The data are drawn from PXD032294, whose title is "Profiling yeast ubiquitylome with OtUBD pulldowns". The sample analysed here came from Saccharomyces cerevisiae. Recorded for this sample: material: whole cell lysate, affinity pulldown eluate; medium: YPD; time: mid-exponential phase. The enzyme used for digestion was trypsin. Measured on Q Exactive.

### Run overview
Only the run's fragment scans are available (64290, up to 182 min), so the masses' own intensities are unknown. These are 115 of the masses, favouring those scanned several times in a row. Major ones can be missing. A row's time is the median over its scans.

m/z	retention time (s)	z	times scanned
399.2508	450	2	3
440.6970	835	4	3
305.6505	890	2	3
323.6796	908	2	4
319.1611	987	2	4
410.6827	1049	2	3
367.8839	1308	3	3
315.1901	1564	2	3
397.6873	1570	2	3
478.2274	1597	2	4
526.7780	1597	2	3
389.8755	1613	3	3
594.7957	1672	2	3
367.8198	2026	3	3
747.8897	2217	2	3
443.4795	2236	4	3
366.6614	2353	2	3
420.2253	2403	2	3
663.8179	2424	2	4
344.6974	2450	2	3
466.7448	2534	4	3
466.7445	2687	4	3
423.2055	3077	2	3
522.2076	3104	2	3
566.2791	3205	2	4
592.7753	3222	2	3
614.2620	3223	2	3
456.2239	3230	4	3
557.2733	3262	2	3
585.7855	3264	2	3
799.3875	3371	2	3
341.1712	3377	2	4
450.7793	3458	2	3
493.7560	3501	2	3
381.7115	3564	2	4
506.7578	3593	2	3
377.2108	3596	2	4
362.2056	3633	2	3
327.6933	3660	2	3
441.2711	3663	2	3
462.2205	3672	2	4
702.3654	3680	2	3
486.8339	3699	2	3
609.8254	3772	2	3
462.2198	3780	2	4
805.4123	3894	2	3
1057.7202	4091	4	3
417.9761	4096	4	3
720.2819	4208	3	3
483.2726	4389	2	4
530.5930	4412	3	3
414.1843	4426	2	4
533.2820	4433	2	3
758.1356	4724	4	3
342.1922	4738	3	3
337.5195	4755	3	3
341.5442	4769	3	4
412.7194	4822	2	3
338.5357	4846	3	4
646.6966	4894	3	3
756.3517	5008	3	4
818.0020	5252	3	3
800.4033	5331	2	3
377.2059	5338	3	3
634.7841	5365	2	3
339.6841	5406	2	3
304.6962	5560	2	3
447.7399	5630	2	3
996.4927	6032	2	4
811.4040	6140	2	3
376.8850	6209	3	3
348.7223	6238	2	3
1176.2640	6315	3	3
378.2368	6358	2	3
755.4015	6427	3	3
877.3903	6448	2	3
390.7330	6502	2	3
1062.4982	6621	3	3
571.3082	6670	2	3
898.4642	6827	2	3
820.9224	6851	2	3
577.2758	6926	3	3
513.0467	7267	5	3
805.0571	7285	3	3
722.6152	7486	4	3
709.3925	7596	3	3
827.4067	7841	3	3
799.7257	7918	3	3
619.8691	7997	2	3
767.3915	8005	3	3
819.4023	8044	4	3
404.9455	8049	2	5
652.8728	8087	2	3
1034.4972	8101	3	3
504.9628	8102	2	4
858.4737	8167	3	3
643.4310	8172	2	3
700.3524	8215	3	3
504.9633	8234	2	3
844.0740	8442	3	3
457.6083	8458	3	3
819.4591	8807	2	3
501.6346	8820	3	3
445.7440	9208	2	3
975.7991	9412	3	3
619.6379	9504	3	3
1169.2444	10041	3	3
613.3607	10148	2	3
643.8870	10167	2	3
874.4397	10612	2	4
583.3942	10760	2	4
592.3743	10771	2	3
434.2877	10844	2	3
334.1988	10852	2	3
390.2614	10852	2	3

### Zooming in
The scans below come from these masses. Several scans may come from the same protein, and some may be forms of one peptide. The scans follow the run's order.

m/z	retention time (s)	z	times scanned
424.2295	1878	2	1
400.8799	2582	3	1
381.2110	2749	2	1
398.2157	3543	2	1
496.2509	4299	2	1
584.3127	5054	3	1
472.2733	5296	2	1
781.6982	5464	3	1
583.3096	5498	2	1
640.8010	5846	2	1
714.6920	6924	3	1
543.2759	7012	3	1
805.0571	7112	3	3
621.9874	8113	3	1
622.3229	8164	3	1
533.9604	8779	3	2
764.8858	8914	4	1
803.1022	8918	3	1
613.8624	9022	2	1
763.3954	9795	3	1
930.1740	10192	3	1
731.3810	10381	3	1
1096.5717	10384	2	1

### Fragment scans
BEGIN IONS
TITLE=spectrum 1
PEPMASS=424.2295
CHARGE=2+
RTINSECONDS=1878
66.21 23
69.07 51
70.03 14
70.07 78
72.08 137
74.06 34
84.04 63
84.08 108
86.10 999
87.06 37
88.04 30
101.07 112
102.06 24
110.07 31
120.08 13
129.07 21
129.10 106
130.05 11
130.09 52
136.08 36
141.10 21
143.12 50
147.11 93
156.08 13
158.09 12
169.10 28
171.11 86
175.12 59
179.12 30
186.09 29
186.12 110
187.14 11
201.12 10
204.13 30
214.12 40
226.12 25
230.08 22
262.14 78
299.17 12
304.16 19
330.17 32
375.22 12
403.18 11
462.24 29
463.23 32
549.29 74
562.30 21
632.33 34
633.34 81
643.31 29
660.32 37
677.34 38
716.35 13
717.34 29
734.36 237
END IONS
Peptide matches:
* IGQSSIDK | 99%
Protein: Ribose-phosphate pyrophosphokinase 5 (PRS5, Q12265)
Explained peaks:
  84.04 Imm-Q-NH3
  84.08 Imm-K-NH3
  86.10 Imm-L/I
  88.04 Imm-D
  101.07 Imm-Q
  129.10 y1-H2O
  130.09 y1-NH3
  143.12 a2
  147.11 y1
  158.09 internal GQ-CO
  171.11 b2
  186.09 internal GQ
  201.12 internal SI
  262.14 y2
  299.17 b3
  330.17 y6-H2O 2+
  375.22 y3
  549.29 y5
  660.32 y6-NH3
  677.34 y6
  716.35 y7-H2O
  717.34 y7-NH3
  734.36 y7

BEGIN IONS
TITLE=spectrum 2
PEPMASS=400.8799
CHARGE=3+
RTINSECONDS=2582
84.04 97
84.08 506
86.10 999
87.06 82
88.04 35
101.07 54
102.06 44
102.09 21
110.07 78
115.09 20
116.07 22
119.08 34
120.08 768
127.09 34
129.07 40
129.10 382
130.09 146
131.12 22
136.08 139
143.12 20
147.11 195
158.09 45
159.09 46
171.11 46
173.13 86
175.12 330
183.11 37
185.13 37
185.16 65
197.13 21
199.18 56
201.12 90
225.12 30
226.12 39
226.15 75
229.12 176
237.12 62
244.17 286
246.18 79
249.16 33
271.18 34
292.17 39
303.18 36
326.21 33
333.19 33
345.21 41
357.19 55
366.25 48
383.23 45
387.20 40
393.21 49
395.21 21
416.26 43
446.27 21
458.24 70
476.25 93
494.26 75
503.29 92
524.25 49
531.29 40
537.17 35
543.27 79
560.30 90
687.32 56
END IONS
Peptide matches:
* KYTTFNTTPK | 99%
Protein: Alanine/arginine aminopeptidase (AAP1, P37898)
Explained peaks:
  84.08 Imm-K-NH3
  87.06 Imm-N
  120.08 Imm-F
  129.10 y1-H2O
  130.09 y1-NH3
  136.08 Imm-Y
  147.11 y1
  226.15 y2-H2O
  244.17 y2
  292.17 b2
  345.21 y3
  393.21 b3
  395.21 precursor-NH3 3+
  476.25 b4-H2O
  494.26 b4
  543.27 y5-NH3
  560.30 y5

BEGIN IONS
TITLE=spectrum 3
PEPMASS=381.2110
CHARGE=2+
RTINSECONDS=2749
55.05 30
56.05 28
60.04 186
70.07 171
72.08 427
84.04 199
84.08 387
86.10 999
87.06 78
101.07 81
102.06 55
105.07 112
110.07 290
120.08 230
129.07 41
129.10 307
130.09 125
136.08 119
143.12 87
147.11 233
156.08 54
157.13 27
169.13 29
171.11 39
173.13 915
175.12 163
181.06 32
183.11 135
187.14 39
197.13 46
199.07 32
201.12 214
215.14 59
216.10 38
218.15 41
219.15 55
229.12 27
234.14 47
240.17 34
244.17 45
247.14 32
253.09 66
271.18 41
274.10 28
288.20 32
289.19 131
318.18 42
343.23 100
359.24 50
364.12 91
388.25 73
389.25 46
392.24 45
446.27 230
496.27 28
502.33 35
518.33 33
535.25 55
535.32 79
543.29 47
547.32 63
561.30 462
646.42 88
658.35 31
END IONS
Peptide matches:
* SLDSAIR | 99%
Protein: Ribose-phosphate pyrophosphokinase 5 (PRS5, Q12265)
Explained peaks:
  60.04 a1
  86.10 Imm-L/I
  173.13 a2
  175.12 y1
  183.11 b2-H2O
  201.12 b2
  229.12 internal LD
  271.18 y2-NH3
  274.10 internal DSA
  288.20 y2
  359.24 y3
  446.27 y4
  543.29 y5-H2O
  561.30 y5

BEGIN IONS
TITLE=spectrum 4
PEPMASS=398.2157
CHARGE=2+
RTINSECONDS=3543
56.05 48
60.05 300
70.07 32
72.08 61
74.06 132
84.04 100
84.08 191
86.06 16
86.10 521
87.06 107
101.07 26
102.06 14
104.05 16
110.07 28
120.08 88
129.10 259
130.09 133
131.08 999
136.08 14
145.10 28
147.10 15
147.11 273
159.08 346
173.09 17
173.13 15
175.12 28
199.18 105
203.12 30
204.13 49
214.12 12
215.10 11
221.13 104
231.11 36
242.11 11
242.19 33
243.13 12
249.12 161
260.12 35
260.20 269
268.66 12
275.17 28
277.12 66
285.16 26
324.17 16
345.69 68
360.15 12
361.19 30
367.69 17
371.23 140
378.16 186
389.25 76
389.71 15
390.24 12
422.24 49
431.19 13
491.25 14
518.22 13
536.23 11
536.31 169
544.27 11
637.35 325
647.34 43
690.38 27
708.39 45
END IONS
Peptide matches:
* SATFELK | 99%
Protein: Alanine/arginine aminopeptidase (AAP1, P37898)
Explained peaks:
  60.05 a1
  74.06 Imm-T
  84.04 Imm-E-H2O
  84.08 Imm-K-NH3
  86.10 Imm-L/I
  102.06 Imm-E
  120.08 Imm-F
  129.10 y1-H2O
  130.09 y1-NH3
  131.08 a2
  145.10 internal AT-CO
  147.11 y1
  159.08 b2
  173.09 internal AT
  221.13 internal TF-CO
  231.11 internal TF-H2O
  242.11 b3-H2O
  242.19 y2-H2O
  243.13 internal EL
  249.12 internal TF
  260.12 b3
  260.20 y2
  268.66 y4 2+
  277.12 internal FE
  345.69 y6-H2O 2+
  360.15 internal TFE-H2O
  371.23 y3-H2O
  378.16 internal TFE
  491.25 internal TFEL
  518.22 b5-H2O
  536.23 b5
  536.31 y4
  637.35 y5
  690.38 y6-H2O
  708.39 y6

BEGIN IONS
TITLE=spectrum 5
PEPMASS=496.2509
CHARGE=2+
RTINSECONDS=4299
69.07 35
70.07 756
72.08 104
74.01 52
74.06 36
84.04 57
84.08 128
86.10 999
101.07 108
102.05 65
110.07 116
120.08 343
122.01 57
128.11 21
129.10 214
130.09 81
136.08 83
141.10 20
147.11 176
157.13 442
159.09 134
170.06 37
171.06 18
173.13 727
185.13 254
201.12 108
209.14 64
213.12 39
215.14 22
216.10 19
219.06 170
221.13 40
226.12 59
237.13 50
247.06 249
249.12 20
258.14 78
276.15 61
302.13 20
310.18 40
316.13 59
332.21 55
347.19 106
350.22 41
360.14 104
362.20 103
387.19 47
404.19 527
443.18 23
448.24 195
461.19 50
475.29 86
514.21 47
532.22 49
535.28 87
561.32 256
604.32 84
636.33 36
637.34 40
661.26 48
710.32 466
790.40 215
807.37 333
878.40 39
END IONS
Peptide matches:
* IAPC(mmts)ITAEK | 99%
Protein: Ribosomal RNA-processing protein 12 (RRP12, Q12754)
Explained peaks:
  70.07 Imm-P
  74.06 Imm-T
  84.04 Imm-E-H2O
  84.08 Imm-K-NH3
  86.10 Imm-L/I
  102.05 Imm-E
  129.10 y1-H2O
  130.09 y1-NH3
  147.11 y1
  157.13 a2
  185.13 b2
  215.14 internal IT
  219.06 internal PC(mmts)-CO
  247.06 internal PC(mmts)
  258.14 y2-H2O
  276.15 y2
  302.13 internal TAE
  347.19 y3
  360.14 internal PC(mmts)I
  404.19 y7 2+
  448.24 y4
  461.19 internal PC(mmts)IT
  532.22 internal PC(mmts)ITA
  561.32 y5
  661.26 internal PC(mmts)ITAE
  710.32 y6
  807.37 y7
  878.40 y8
Apparently also in the isolation window: TVWEISQK/2 at m/z 495.77, with b2 201.12, y3 362.20, y4 475.29, y5 604.32, y6 790.40

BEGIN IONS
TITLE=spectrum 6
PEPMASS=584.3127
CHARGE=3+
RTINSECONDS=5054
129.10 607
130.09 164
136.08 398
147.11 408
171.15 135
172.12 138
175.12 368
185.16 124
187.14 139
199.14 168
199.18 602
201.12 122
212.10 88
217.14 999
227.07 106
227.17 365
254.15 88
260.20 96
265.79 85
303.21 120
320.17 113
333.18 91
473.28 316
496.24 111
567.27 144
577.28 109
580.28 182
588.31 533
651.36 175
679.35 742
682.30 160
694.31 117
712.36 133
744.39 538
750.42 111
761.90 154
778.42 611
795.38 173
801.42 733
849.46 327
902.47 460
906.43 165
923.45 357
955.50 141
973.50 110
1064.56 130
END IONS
Peptide matches:
* YRPYVVATGGVDNAIR | 99%
Protein: Peroxisomal targeting signal 2 receptor (PEX7, P39108)
Explained peaks:
  136.08 Imm-Y
  171.15 internal VV-CO
  175.12 y1
  199.14 internal VV
  320.17 b2
  473.28 y4
  580.28 b4
  588.31 y5
  651.36 a5
  679.35 b5
  744.39 y7
  750.42 a6
  778.42 b6
  801.42 y8
  849.46 b7
  902.47 y9
  955.50 y10-H2O
  973.50 y10
  1064.56 b10

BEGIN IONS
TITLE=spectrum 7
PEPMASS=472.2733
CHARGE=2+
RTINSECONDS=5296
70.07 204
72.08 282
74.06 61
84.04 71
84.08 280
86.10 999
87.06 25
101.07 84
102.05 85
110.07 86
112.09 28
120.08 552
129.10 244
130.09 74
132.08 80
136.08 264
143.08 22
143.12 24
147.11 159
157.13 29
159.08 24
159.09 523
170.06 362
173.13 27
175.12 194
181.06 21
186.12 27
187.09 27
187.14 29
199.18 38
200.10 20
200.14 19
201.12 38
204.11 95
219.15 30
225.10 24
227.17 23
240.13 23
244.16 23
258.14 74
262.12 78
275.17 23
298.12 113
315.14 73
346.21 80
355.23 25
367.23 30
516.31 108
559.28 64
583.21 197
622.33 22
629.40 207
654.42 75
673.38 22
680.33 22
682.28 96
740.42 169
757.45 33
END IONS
Peptide matches:
* WQLGIAQK | 99%
Protein: Efficient mitochondria targeting-associated protein 19 (EMA19, Q12155)
Explained peaks:
  84.04 Imm-Q-NH3
  84.08 Imm-K-NH3
  86.10 Imm-L/I
  101.07 Imm-Q
  129.10 y1-H2O
  130.09 y1-NH3
  147.11 y1
  159.09 Imm-W
  258.14 y2-NH3
  275.17 y2
  298.12 b2-NH3
  315.14 b2
  346.21 y3
  355.23 internal LGIA
  516.31 y5
  629.40 y6
  740.42 y7-NH3
  757.45 y7

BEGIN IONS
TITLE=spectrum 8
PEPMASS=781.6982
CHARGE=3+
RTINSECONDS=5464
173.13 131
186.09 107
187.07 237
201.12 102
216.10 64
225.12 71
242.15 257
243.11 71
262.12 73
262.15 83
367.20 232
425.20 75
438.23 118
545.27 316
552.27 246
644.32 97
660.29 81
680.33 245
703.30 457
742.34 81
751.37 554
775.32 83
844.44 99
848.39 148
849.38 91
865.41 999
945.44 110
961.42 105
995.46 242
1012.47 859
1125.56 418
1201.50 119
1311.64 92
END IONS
Peptide matches:
* LQNTSNSTDAGELFNAQNAGYK | 99%
Protein: Ribose-phosphate pyrophosphokinase 5 (PRS5, Q12265)
Explained peaks:
  186.09 internal NA
  187.07 internal DA
  216.10 internal NT
  225.12 b2-NH3
  242.15 b2
  243.11 internal QN
  262.12 internal FN
  367.20 y3
  438.23 y4
  552.27 y5
  680.33 y6
  751.37 y7
  848.39 y8-NH3
  865.41 y8
  961.42 b9
  995.46 y9-NH3
  1012.47 y9
  1125.56 y10
  1201.50 b12-NH3

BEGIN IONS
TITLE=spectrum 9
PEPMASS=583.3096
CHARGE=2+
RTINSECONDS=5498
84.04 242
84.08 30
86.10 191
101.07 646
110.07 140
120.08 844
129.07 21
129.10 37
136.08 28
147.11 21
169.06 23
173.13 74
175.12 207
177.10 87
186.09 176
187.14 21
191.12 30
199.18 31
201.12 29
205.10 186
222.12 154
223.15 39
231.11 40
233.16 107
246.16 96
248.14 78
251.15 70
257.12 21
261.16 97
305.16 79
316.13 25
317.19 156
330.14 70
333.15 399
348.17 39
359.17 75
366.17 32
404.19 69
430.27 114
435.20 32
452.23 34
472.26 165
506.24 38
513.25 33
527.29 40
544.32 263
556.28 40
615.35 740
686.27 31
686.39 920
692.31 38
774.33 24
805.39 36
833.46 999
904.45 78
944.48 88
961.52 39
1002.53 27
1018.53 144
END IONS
Peptide matches:
* FGQFAANLAAR | 99%
Protein: Alanine/arginine aminopeptidase (AAP1, P37898)
Explained peaks:
  84.04 Imm-Q-NH3
  86.10 Imm-L/I
  101.07 Imm-Q
  120.08 Imm-F
  175.12 y1
  177.10 a2
  186.09 internal GQ
  205.10 b2
  246.16 y2
  257.12 internal AAN
  305.16 a3
  316.13 b3-NH3
  317.19 y3
  333.15 b3
  404.19 internal GQFA
  430.27 y4
  527.29 y5-NH3
  544.32 y5
  615.35 y6
  686.39 y7
  833.46 y8
  944.48 y9-NH3
  961.52 y9
  1018.53 y10

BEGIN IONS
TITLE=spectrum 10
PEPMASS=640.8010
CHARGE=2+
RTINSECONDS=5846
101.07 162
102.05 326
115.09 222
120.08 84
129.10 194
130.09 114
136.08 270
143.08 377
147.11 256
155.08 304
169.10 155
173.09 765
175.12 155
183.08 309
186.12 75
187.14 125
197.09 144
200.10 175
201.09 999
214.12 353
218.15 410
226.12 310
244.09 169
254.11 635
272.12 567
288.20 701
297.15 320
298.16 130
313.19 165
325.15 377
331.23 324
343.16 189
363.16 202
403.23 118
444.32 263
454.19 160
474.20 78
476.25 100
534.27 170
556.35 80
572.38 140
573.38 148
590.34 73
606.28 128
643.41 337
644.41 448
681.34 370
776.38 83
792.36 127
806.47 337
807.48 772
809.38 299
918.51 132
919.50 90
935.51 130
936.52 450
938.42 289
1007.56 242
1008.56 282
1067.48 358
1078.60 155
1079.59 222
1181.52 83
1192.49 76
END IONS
Peptide matches:
* VNEEQFMDLR | 99%
Protein: Ribosomal RNA-processing protein 12 (RRP12, Q12754)
Explained peaks:
  101.07 Imm-Q
  102.05 Imm-E
  120.08 Imm-F
  175.12 y1
  186.12 a2
  197.09 b2-NH3
  214.12 b2
  288.20 y2
  325.15 b3-H2O
  343.16 b3
  403.23 y3
  454.19 b4-H2O
  534.27 y4
  681.34 y5
  792.36 y6-NH3
  1067.48 y8
  1181.52 y9

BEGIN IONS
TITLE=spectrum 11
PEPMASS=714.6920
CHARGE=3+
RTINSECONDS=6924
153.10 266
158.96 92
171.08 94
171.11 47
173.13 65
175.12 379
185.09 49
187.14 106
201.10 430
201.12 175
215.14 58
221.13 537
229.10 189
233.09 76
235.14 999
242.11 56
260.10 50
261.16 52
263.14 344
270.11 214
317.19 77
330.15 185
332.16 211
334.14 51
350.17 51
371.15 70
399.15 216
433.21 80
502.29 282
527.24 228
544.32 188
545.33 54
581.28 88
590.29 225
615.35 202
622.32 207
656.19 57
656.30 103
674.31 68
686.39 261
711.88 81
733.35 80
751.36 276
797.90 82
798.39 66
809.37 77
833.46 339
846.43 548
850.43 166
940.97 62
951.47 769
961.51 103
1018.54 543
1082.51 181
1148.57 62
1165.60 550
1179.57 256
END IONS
Compared with scan 9, the neutral mass is about 976.45 Da heavier. The peaks in common include scan 9's y1, y3, y5, y6, y7, y8, y9 and y10.
Peptide matches:
* VYSTPGDEKFGQFAANLAAR | 99%
Protein: Alanine/arginine aminopeptidase (AAP1, P37898)
Explained peaks:
  175.12 y1
  235.14 a2
  263.14 b2
  270.11 internal PGD
  317.19 y3
  332.16 b3-H2O
  350.17 b3
  371.15 internal TPGD
  399.15 internal PGDE
  433.21 b4-H2O
  527.24 internal PGDEK
  544.32 y5
  615.35 y6
  686.39 y7
  711.88 y13 2+
  797.90 y15 2+
  833.46 y8
  846.43 y16 2+
  961.51 y9
  1018.54 y10
  1148.57 y11-NH3
  1165.60 y11

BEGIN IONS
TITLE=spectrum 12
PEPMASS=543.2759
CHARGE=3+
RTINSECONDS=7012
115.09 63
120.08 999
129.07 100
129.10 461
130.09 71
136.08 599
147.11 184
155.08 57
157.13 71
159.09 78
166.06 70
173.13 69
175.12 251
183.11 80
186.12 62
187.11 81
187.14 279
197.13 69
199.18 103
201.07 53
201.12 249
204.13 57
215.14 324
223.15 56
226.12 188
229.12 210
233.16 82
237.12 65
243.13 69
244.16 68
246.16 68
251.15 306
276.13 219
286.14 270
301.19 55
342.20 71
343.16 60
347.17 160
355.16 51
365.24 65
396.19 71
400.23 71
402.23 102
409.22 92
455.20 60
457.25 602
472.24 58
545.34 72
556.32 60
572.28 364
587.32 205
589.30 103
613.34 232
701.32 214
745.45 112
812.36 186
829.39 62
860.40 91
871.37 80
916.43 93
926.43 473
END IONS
Peptide matches:
* EIFQAIPQEYYAR | 99%
Protein: Uncharacterized protein YLR407W (YLR407W, Q06070)
Explained peaks:
  120.08 Imm-F
  136.08 Imm-Y
  175.12 y1
  215.14 a2
  243.13 b2
  246.16 y2
  347.17 internal FQA
  355.16 internal PQE
  409.22 y3
  455.20 y7-NH3 2+
  572.28 y4
  589.30 b5
  701.32 y5
  812.36 y6-NH3
  829.39 y6
  926.43 y7

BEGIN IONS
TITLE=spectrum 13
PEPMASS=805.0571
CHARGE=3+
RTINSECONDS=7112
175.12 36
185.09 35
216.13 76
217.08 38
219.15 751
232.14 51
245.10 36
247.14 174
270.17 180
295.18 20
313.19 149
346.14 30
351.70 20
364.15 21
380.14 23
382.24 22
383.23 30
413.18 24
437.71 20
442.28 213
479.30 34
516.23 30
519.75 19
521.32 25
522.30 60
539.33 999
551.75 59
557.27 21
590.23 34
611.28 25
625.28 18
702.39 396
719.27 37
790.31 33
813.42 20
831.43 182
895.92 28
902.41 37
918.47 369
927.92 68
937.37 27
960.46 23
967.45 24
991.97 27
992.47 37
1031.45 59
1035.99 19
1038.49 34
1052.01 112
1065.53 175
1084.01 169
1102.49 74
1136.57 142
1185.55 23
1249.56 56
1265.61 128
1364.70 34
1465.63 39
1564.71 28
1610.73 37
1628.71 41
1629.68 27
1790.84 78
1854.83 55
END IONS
Peptide matches: not identified

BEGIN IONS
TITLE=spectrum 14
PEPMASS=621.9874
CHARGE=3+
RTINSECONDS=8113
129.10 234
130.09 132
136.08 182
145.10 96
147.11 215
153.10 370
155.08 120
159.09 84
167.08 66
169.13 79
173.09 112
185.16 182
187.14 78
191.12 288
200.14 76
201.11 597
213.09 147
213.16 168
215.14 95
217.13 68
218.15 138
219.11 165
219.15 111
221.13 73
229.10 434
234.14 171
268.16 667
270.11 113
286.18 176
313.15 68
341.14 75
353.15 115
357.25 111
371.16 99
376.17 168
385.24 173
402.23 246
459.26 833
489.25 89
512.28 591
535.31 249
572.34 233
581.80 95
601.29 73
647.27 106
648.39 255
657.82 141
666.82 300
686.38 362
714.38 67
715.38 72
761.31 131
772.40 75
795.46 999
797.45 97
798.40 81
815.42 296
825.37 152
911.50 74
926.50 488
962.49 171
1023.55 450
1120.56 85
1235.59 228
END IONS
Peptide matches:
* ATLVFPN(deam)GTFENLGPSAK | 98%
Protein: Alanine/arginine aminopeptidase (AAP1, P37898)
Explained peaks:
  129.10 y1-H2O
  130.09 y1-NH3
  145.10 a2
  147.11 y1
  155.08 b2-H2O
  173.09 b2
  200.14 y2-H2O
  218.15 y2
  221.13 y5-H2O 2+
  268.16 b3-H2O
  270.11 internal PN(deam)G
  286.18 b3
  313.15 internal GPSA
  357.25 a4
  371.16 internal PN(deam)GT
  385.24 b4
  402.23 y4
  459.26 y5
  572.34 y6
  647.27 internal PN(deam)GTFE
  657.82 y13-H2O 2+
  666.82 y13 2+
  686.38 y7
  798.40 y8-NH3
  815.42 y8
  962.49 y9
  1120.56 y11
  1235.59 y12

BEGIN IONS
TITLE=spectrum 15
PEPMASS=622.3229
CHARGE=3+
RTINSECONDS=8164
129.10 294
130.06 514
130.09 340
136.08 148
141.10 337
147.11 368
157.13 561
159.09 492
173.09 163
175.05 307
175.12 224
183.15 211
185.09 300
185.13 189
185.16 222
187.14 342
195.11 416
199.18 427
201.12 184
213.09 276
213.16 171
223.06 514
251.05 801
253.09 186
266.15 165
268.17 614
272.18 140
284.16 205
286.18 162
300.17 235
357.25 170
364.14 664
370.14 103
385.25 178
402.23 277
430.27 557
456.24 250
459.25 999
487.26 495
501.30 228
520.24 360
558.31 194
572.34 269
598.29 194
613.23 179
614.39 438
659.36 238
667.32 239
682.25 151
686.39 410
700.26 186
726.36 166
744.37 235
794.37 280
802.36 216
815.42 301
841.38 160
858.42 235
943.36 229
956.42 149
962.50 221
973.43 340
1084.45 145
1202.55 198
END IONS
Peptide matches:
* ATLVFPN(deam)GTFENLGPSAK at M+1 | 90%
Protein: Alanine/arginine aminopeptidase (AAP1, P37898)
Explained peaks:
  129.10 y1-H2O
  130.09 y1-NH3
  147.11 y1
  173.09 b2
  201.12 y2-NH3
  268.17 b3-H2O
  286.18 b3
  357.25 a4
  385.25 b4
  402.23 y4
  459.25 y5
  572.34 y6
  686.39 y7
  815.42 y8
  962.50 y9

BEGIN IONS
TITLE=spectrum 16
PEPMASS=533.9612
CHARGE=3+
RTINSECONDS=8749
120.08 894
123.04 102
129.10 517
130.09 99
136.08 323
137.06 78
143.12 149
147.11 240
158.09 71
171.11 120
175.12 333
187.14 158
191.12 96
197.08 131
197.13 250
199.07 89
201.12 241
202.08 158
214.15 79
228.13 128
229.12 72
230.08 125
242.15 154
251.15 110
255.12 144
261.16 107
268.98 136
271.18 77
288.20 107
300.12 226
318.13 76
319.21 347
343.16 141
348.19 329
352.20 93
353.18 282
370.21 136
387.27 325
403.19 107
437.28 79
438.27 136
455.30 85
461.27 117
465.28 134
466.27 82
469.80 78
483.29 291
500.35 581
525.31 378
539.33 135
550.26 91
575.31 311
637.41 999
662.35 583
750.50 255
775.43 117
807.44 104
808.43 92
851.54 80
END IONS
Peptide matches:
* QLAGILNDLSNLSNK | 99%
Protein: Ribosomal RNA-processing protein 12 (RRP12, Q12754)
Explained peaks:
  129.10 y1-H2O
  130.09 y1-NH3
  147.11 y1
  214.15 a2
  242.15 b2
  261.16 y2
  343.16 internal LND
  348.19 y3
  352.20 b4-H2O
  353.18 b4-NH3
  370.21 b4
  455.30 a5
  461.27 y4
  465.28 b5-H2O
  483.29 b5
  575.31 y5
  662.35 y6
  775.43 y7
  807.44 b8-H2O

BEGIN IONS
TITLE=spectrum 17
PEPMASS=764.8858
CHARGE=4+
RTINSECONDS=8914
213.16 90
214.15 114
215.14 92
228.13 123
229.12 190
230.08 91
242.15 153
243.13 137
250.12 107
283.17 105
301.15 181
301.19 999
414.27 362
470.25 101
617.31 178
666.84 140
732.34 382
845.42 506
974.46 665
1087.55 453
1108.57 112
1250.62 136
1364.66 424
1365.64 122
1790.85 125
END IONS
Peptide matches:
* IDLQINDHSIN(deam)SVQINYLEIDFHSAR at M+1 | 25%
* IDLQIN(deam)DHSINSVQINYLEIDFHSAR at M+1 | 25%
* IDLQINDHSINSVQINYLEIDFHSAR at M+2 | 20%
* IDLQINDHSINSVQIN(deam)YLEIDFHSAR at M+1 | 10%
A deamidated peptide is hard to tell from a heavier isotope of the unmodified one.
Protein: Alanine/arginine aminopeptidase (AAP1, P37898), if the peptide is right
Explained peaks under the best match:
  214.15 internal LQ-CO
  215.14 internal LE-CO
  228.13 internal IN
  229.12 b2
  230.08 internal ND
  242.15 internal LQ
  243.13 internal LE
  470.25 b4
  617.31 y5
  732.34 y6
  845.42 y7
  974.46 y8
  1087.55 y9
  1250.62 y10
  1364.66 y11

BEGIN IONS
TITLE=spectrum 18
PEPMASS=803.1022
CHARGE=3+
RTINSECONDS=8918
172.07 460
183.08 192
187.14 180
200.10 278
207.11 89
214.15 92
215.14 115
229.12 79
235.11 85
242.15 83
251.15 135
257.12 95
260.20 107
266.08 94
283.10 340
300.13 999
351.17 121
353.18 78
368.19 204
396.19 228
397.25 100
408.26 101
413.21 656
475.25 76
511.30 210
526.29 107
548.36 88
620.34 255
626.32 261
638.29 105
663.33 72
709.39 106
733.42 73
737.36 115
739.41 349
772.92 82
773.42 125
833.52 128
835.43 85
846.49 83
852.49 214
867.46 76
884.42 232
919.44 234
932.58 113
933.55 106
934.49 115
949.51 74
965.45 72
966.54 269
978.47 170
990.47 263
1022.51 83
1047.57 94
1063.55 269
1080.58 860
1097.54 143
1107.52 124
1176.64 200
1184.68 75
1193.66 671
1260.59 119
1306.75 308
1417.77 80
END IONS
Peptide matches:
* HIAIILTAVEENIAGQATNDVSK | 90%
Protein: Ribosomal RNA-processing protein 12 (RRP12, Q12754)
Explained peaks:
  251.15 b2
  408.26 b8-H2O 2+
  548.36 b5
  663.33 y6
  709.39 b13 2+
  773.42 b15 2+
  833.52 b8
  919.44 y9
  932.58 b9
  990.47 y10
  1417.77 b13

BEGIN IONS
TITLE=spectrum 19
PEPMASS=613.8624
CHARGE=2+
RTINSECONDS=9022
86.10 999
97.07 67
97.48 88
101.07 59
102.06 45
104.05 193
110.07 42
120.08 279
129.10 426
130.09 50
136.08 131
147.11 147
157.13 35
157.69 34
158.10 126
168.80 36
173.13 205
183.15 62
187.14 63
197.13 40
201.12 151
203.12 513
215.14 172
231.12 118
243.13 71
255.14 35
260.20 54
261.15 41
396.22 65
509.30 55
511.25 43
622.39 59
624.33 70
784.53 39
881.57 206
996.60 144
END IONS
Peptide matches:
* MVDPLNAIILK | 90%
Protein: Peroxisomal targeting signal 2 receptor (PEX7, P39108)
Explained peaks:
  86.10 Imm-L/I
  104.05 Imm-M
  129.10 y1-H2O
  130.09 y1-NH3
  147.11 y1
  203.12 a2
  231.12 b2
  260.20 y2
  396.22 internal PLNA
  509.30 internal PLNAI
  622.39 internal PLNAII
  784.53 y7
  881.57 y8
  996.60 y9

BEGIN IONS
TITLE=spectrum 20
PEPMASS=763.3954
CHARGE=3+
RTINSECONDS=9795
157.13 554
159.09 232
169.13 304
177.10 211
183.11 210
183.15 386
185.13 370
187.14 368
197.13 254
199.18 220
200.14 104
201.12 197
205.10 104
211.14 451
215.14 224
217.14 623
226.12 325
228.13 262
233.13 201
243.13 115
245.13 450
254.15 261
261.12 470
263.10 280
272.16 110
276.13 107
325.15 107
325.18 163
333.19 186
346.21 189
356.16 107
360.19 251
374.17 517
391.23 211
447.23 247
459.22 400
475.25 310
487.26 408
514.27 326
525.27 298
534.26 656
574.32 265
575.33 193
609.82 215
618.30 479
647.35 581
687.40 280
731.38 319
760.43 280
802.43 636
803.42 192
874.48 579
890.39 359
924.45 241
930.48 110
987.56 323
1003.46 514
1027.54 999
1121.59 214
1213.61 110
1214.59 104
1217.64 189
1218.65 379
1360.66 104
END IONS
Peptide matches:
* ALSASGYTSTTNFLNLISNWK | 90%
Protein: Alanine/arginine aminopeptidase (AAP1, P37898)
Explained peaks:
  157.13 a2
  159.09 Imm-W
  185.13 b2
  254.15 b3-H2O
  272.16 b3
  325.18 b4-H2O
  333.19 y2
  447.23 y3
  534.26 y4
  647.35 y5
  760.43 y6
  874.48 y7
  987.56 y8

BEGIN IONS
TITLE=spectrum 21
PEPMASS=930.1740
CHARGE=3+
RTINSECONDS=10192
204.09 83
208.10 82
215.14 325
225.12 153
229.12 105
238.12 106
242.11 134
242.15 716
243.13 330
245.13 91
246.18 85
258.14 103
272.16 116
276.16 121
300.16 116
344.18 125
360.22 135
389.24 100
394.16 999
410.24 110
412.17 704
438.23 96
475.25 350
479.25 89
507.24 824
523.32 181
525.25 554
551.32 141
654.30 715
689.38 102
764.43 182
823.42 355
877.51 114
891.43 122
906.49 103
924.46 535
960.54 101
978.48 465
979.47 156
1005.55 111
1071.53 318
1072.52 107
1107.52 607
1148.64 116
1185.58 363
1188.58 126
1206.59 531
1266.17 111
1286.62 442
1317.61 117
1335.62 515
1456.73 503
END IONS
Peptide matches:
* LQPGSPVLGGVLTLGLTNFTSFEALEK | 90%
Protein: Alanine/arginine aminopeptidase (AAP1, P37898)
Explained peaks:
  225.12 b2-NH3
  242.11 internal PGS
  242.15 b2
  258.14 y2-H2O
  272.16 internal TLG
  276.16 y2
  389.24 y3
  438.23 internal PGSPV
  523.32 internal PVLGGV
  551.32 internal PGSPVL
  823.42 y7
  906.49 b10
  924.46 y8
  1005.55 b11
  1071.53 y9
  1185.58 y10
  1286.62 y11
  1456.73 y13

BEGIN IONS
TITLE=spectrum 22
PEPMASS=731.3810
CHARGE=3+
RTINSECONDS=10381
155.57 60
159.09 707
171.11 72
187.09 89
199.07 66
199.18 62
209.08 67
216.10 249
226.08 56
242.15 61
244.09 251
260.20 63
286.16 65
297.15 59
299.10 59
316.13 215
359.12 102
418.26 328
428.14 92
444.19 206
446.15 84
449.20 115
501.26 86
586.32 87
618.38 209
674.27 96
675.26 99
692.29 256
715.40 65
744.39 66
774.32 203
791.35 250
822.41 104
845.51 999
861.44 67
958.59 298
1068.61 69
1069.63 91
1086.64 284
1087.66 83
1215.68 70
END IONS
Peptide matches:
* NEDSFVVWEQIINSLSALK | 99%
Protein: Alanine/arginine aminopeptidase (AAP1, P37898)
Explained peaks:
  159.09 Imm-W
  216.10 a2
  226.08 b2-H2O
  242.15 internal QI
  244.09 b2
  260.20 y2
  286.16 internal VW
  316.13 internal WE
  359.12 b3
  418.26 y4
  428.14 b4-H2O
  444.19 internal WEQ
  446.15 b4
  449.20 internal DSFV
  618.38 y6
  674.27 b6-H2O
  675.26 b6-NH3
  692.29 b6
  715.40 y7-NH3
  774.32 b7-NH3
  791.35 b7
  845.51 y8
  958.59 y9
  1069.63 y10-NH3
  1086.64 y10
  1215.68 y11

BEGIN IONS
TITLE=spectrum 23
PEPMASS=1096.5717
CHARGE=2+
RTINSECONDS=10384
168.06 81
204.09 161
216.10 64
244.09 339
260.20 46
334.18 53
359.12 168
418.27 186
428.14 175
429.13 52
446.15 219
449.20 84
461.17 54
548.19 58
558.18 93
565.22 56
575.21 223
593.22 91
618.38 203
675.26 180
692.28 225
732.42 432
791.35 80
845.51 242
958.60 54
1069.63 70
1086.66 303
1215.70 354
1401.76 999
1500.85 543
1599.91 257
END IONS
Same neutral mass as scan 22, in a different charge state and at about the same time. Recurring here: scan 22's b7, y2, y4, y6, y8, y9, y10 and y11.
Peptide matches:
* NEDSFVVWEQIINSLSALK | 90%
Protein: Alanine/arginine aminopeptidase (AAP1, P37898)
Explained peaks:
  216.10 a2
  244.09 b2
  260.20 y2
  334.18 internal SFV
  359.12 b3
  418.27 y4
  428.14 b4-H2O
  429.13 b4-NH3
  446.15 b4
  449.20 internal DSFV
  565.22 a5
  575.21 b5-H2O
  593.22 b5
  618.38 y6
  675.26 b6-NH3
  692.28 b6
  732.42 y7
  791.35 b7
  845.51 y8
  958.60 y9
  1069.63 y10-NH3
  1086.66 y10
  1215.70 y11
  1401.76 y12
  1500.85 y13
  1599.91 y14

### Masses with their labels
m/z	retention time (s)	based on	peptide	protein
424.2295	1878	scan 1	IGQSSIDK	PRS5
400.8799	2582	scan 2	KYTTFNTTPK	AAP1
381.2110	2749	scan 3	SLDSAIR	PRS5
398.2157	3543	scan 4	SATFELK	AAP1
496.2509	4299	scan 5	IAPC(mmts)ITAEK	RRP12
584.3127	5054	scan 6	YRPYVVATGGVDNAIR	PEX7
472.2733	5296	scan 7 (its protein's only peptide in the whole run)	WQLGIAQK	EMA19 (rests on one peptide)
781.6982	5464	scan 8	LQNTSNSTDAGELFNAQNAGYK	PRS5
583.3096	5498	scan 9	FGQFAANLAAR	AAP1
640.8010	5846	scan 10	VNEEQFMDLR	RRP12
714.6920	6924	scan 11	VYSTPGDEKFGQFAANLAAR	AAP1
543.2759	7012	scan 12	EIFQAIPQEYYAR	YLR407W
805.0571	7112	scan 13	unassigned	-
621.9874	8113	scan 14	ATLVFPN(deam)GTFENLGPSAK	AAP1
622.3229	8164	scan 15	ATLVFPN(deam)GTFENLGPSAK at M+1	AAP1
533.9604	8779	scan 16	QLAGILNDLSNLSNK	RRP12
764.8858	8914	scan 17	IDLQINDHSIN(deam)SVQINYLEIDFHSAR at M+1 (only a guess)	AAP1, if the peptide is right
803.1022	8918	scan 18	HIAIILTAVEENIAGQATNDVSK	RRP12
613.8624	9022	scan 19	MVDPLNAIILK	PEX7
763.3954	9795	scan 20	ALSASGYTSTTNFLNLISNWK	AAP1
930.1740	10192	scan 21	LQPGSPVLGGVLTLGLTNFTSFEALEK	AAP1
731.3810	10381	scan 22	NEDSFVVWEQIINSLSALK	AAP1
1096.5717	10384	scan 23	NEDSFVVWEQIINSLSALK	AAP1

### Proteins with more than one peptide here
- Scans 1, 3 and 8: 3 peptides of Ribose-phosphate pyrophosphokinase 5 (PRS5, Q12265). These scans cover residues 146-152, 195-216 and 438-445 of its 496 residues.
- Scans 2, 4, 9, 11, 14, 15, 20, 21, 22 and 23: 8 peptides of Alanine/arginine aminopeptidase (AAP1, P37898). These scans cover residues 77-94, 180-189, 216-235, 507-513, 561-600 and 781-807 of its 856 residues. Scan 17 may belong here too.
- Scans 5, 10, 16 and 18: 4 peptides of Ribosomal RNA-processing protein 12 (RRP12, Q12754). These scans cover residues 32-54, 114-122, 211-225 and 464-473 of its 1228 residues.
- Scans 6 and 19: 2 peptides of Peroxisomal targeting signal 2 receptor (PEX7, P39108). These scans cover residues 153-163 and 231-246 of its 375 residues.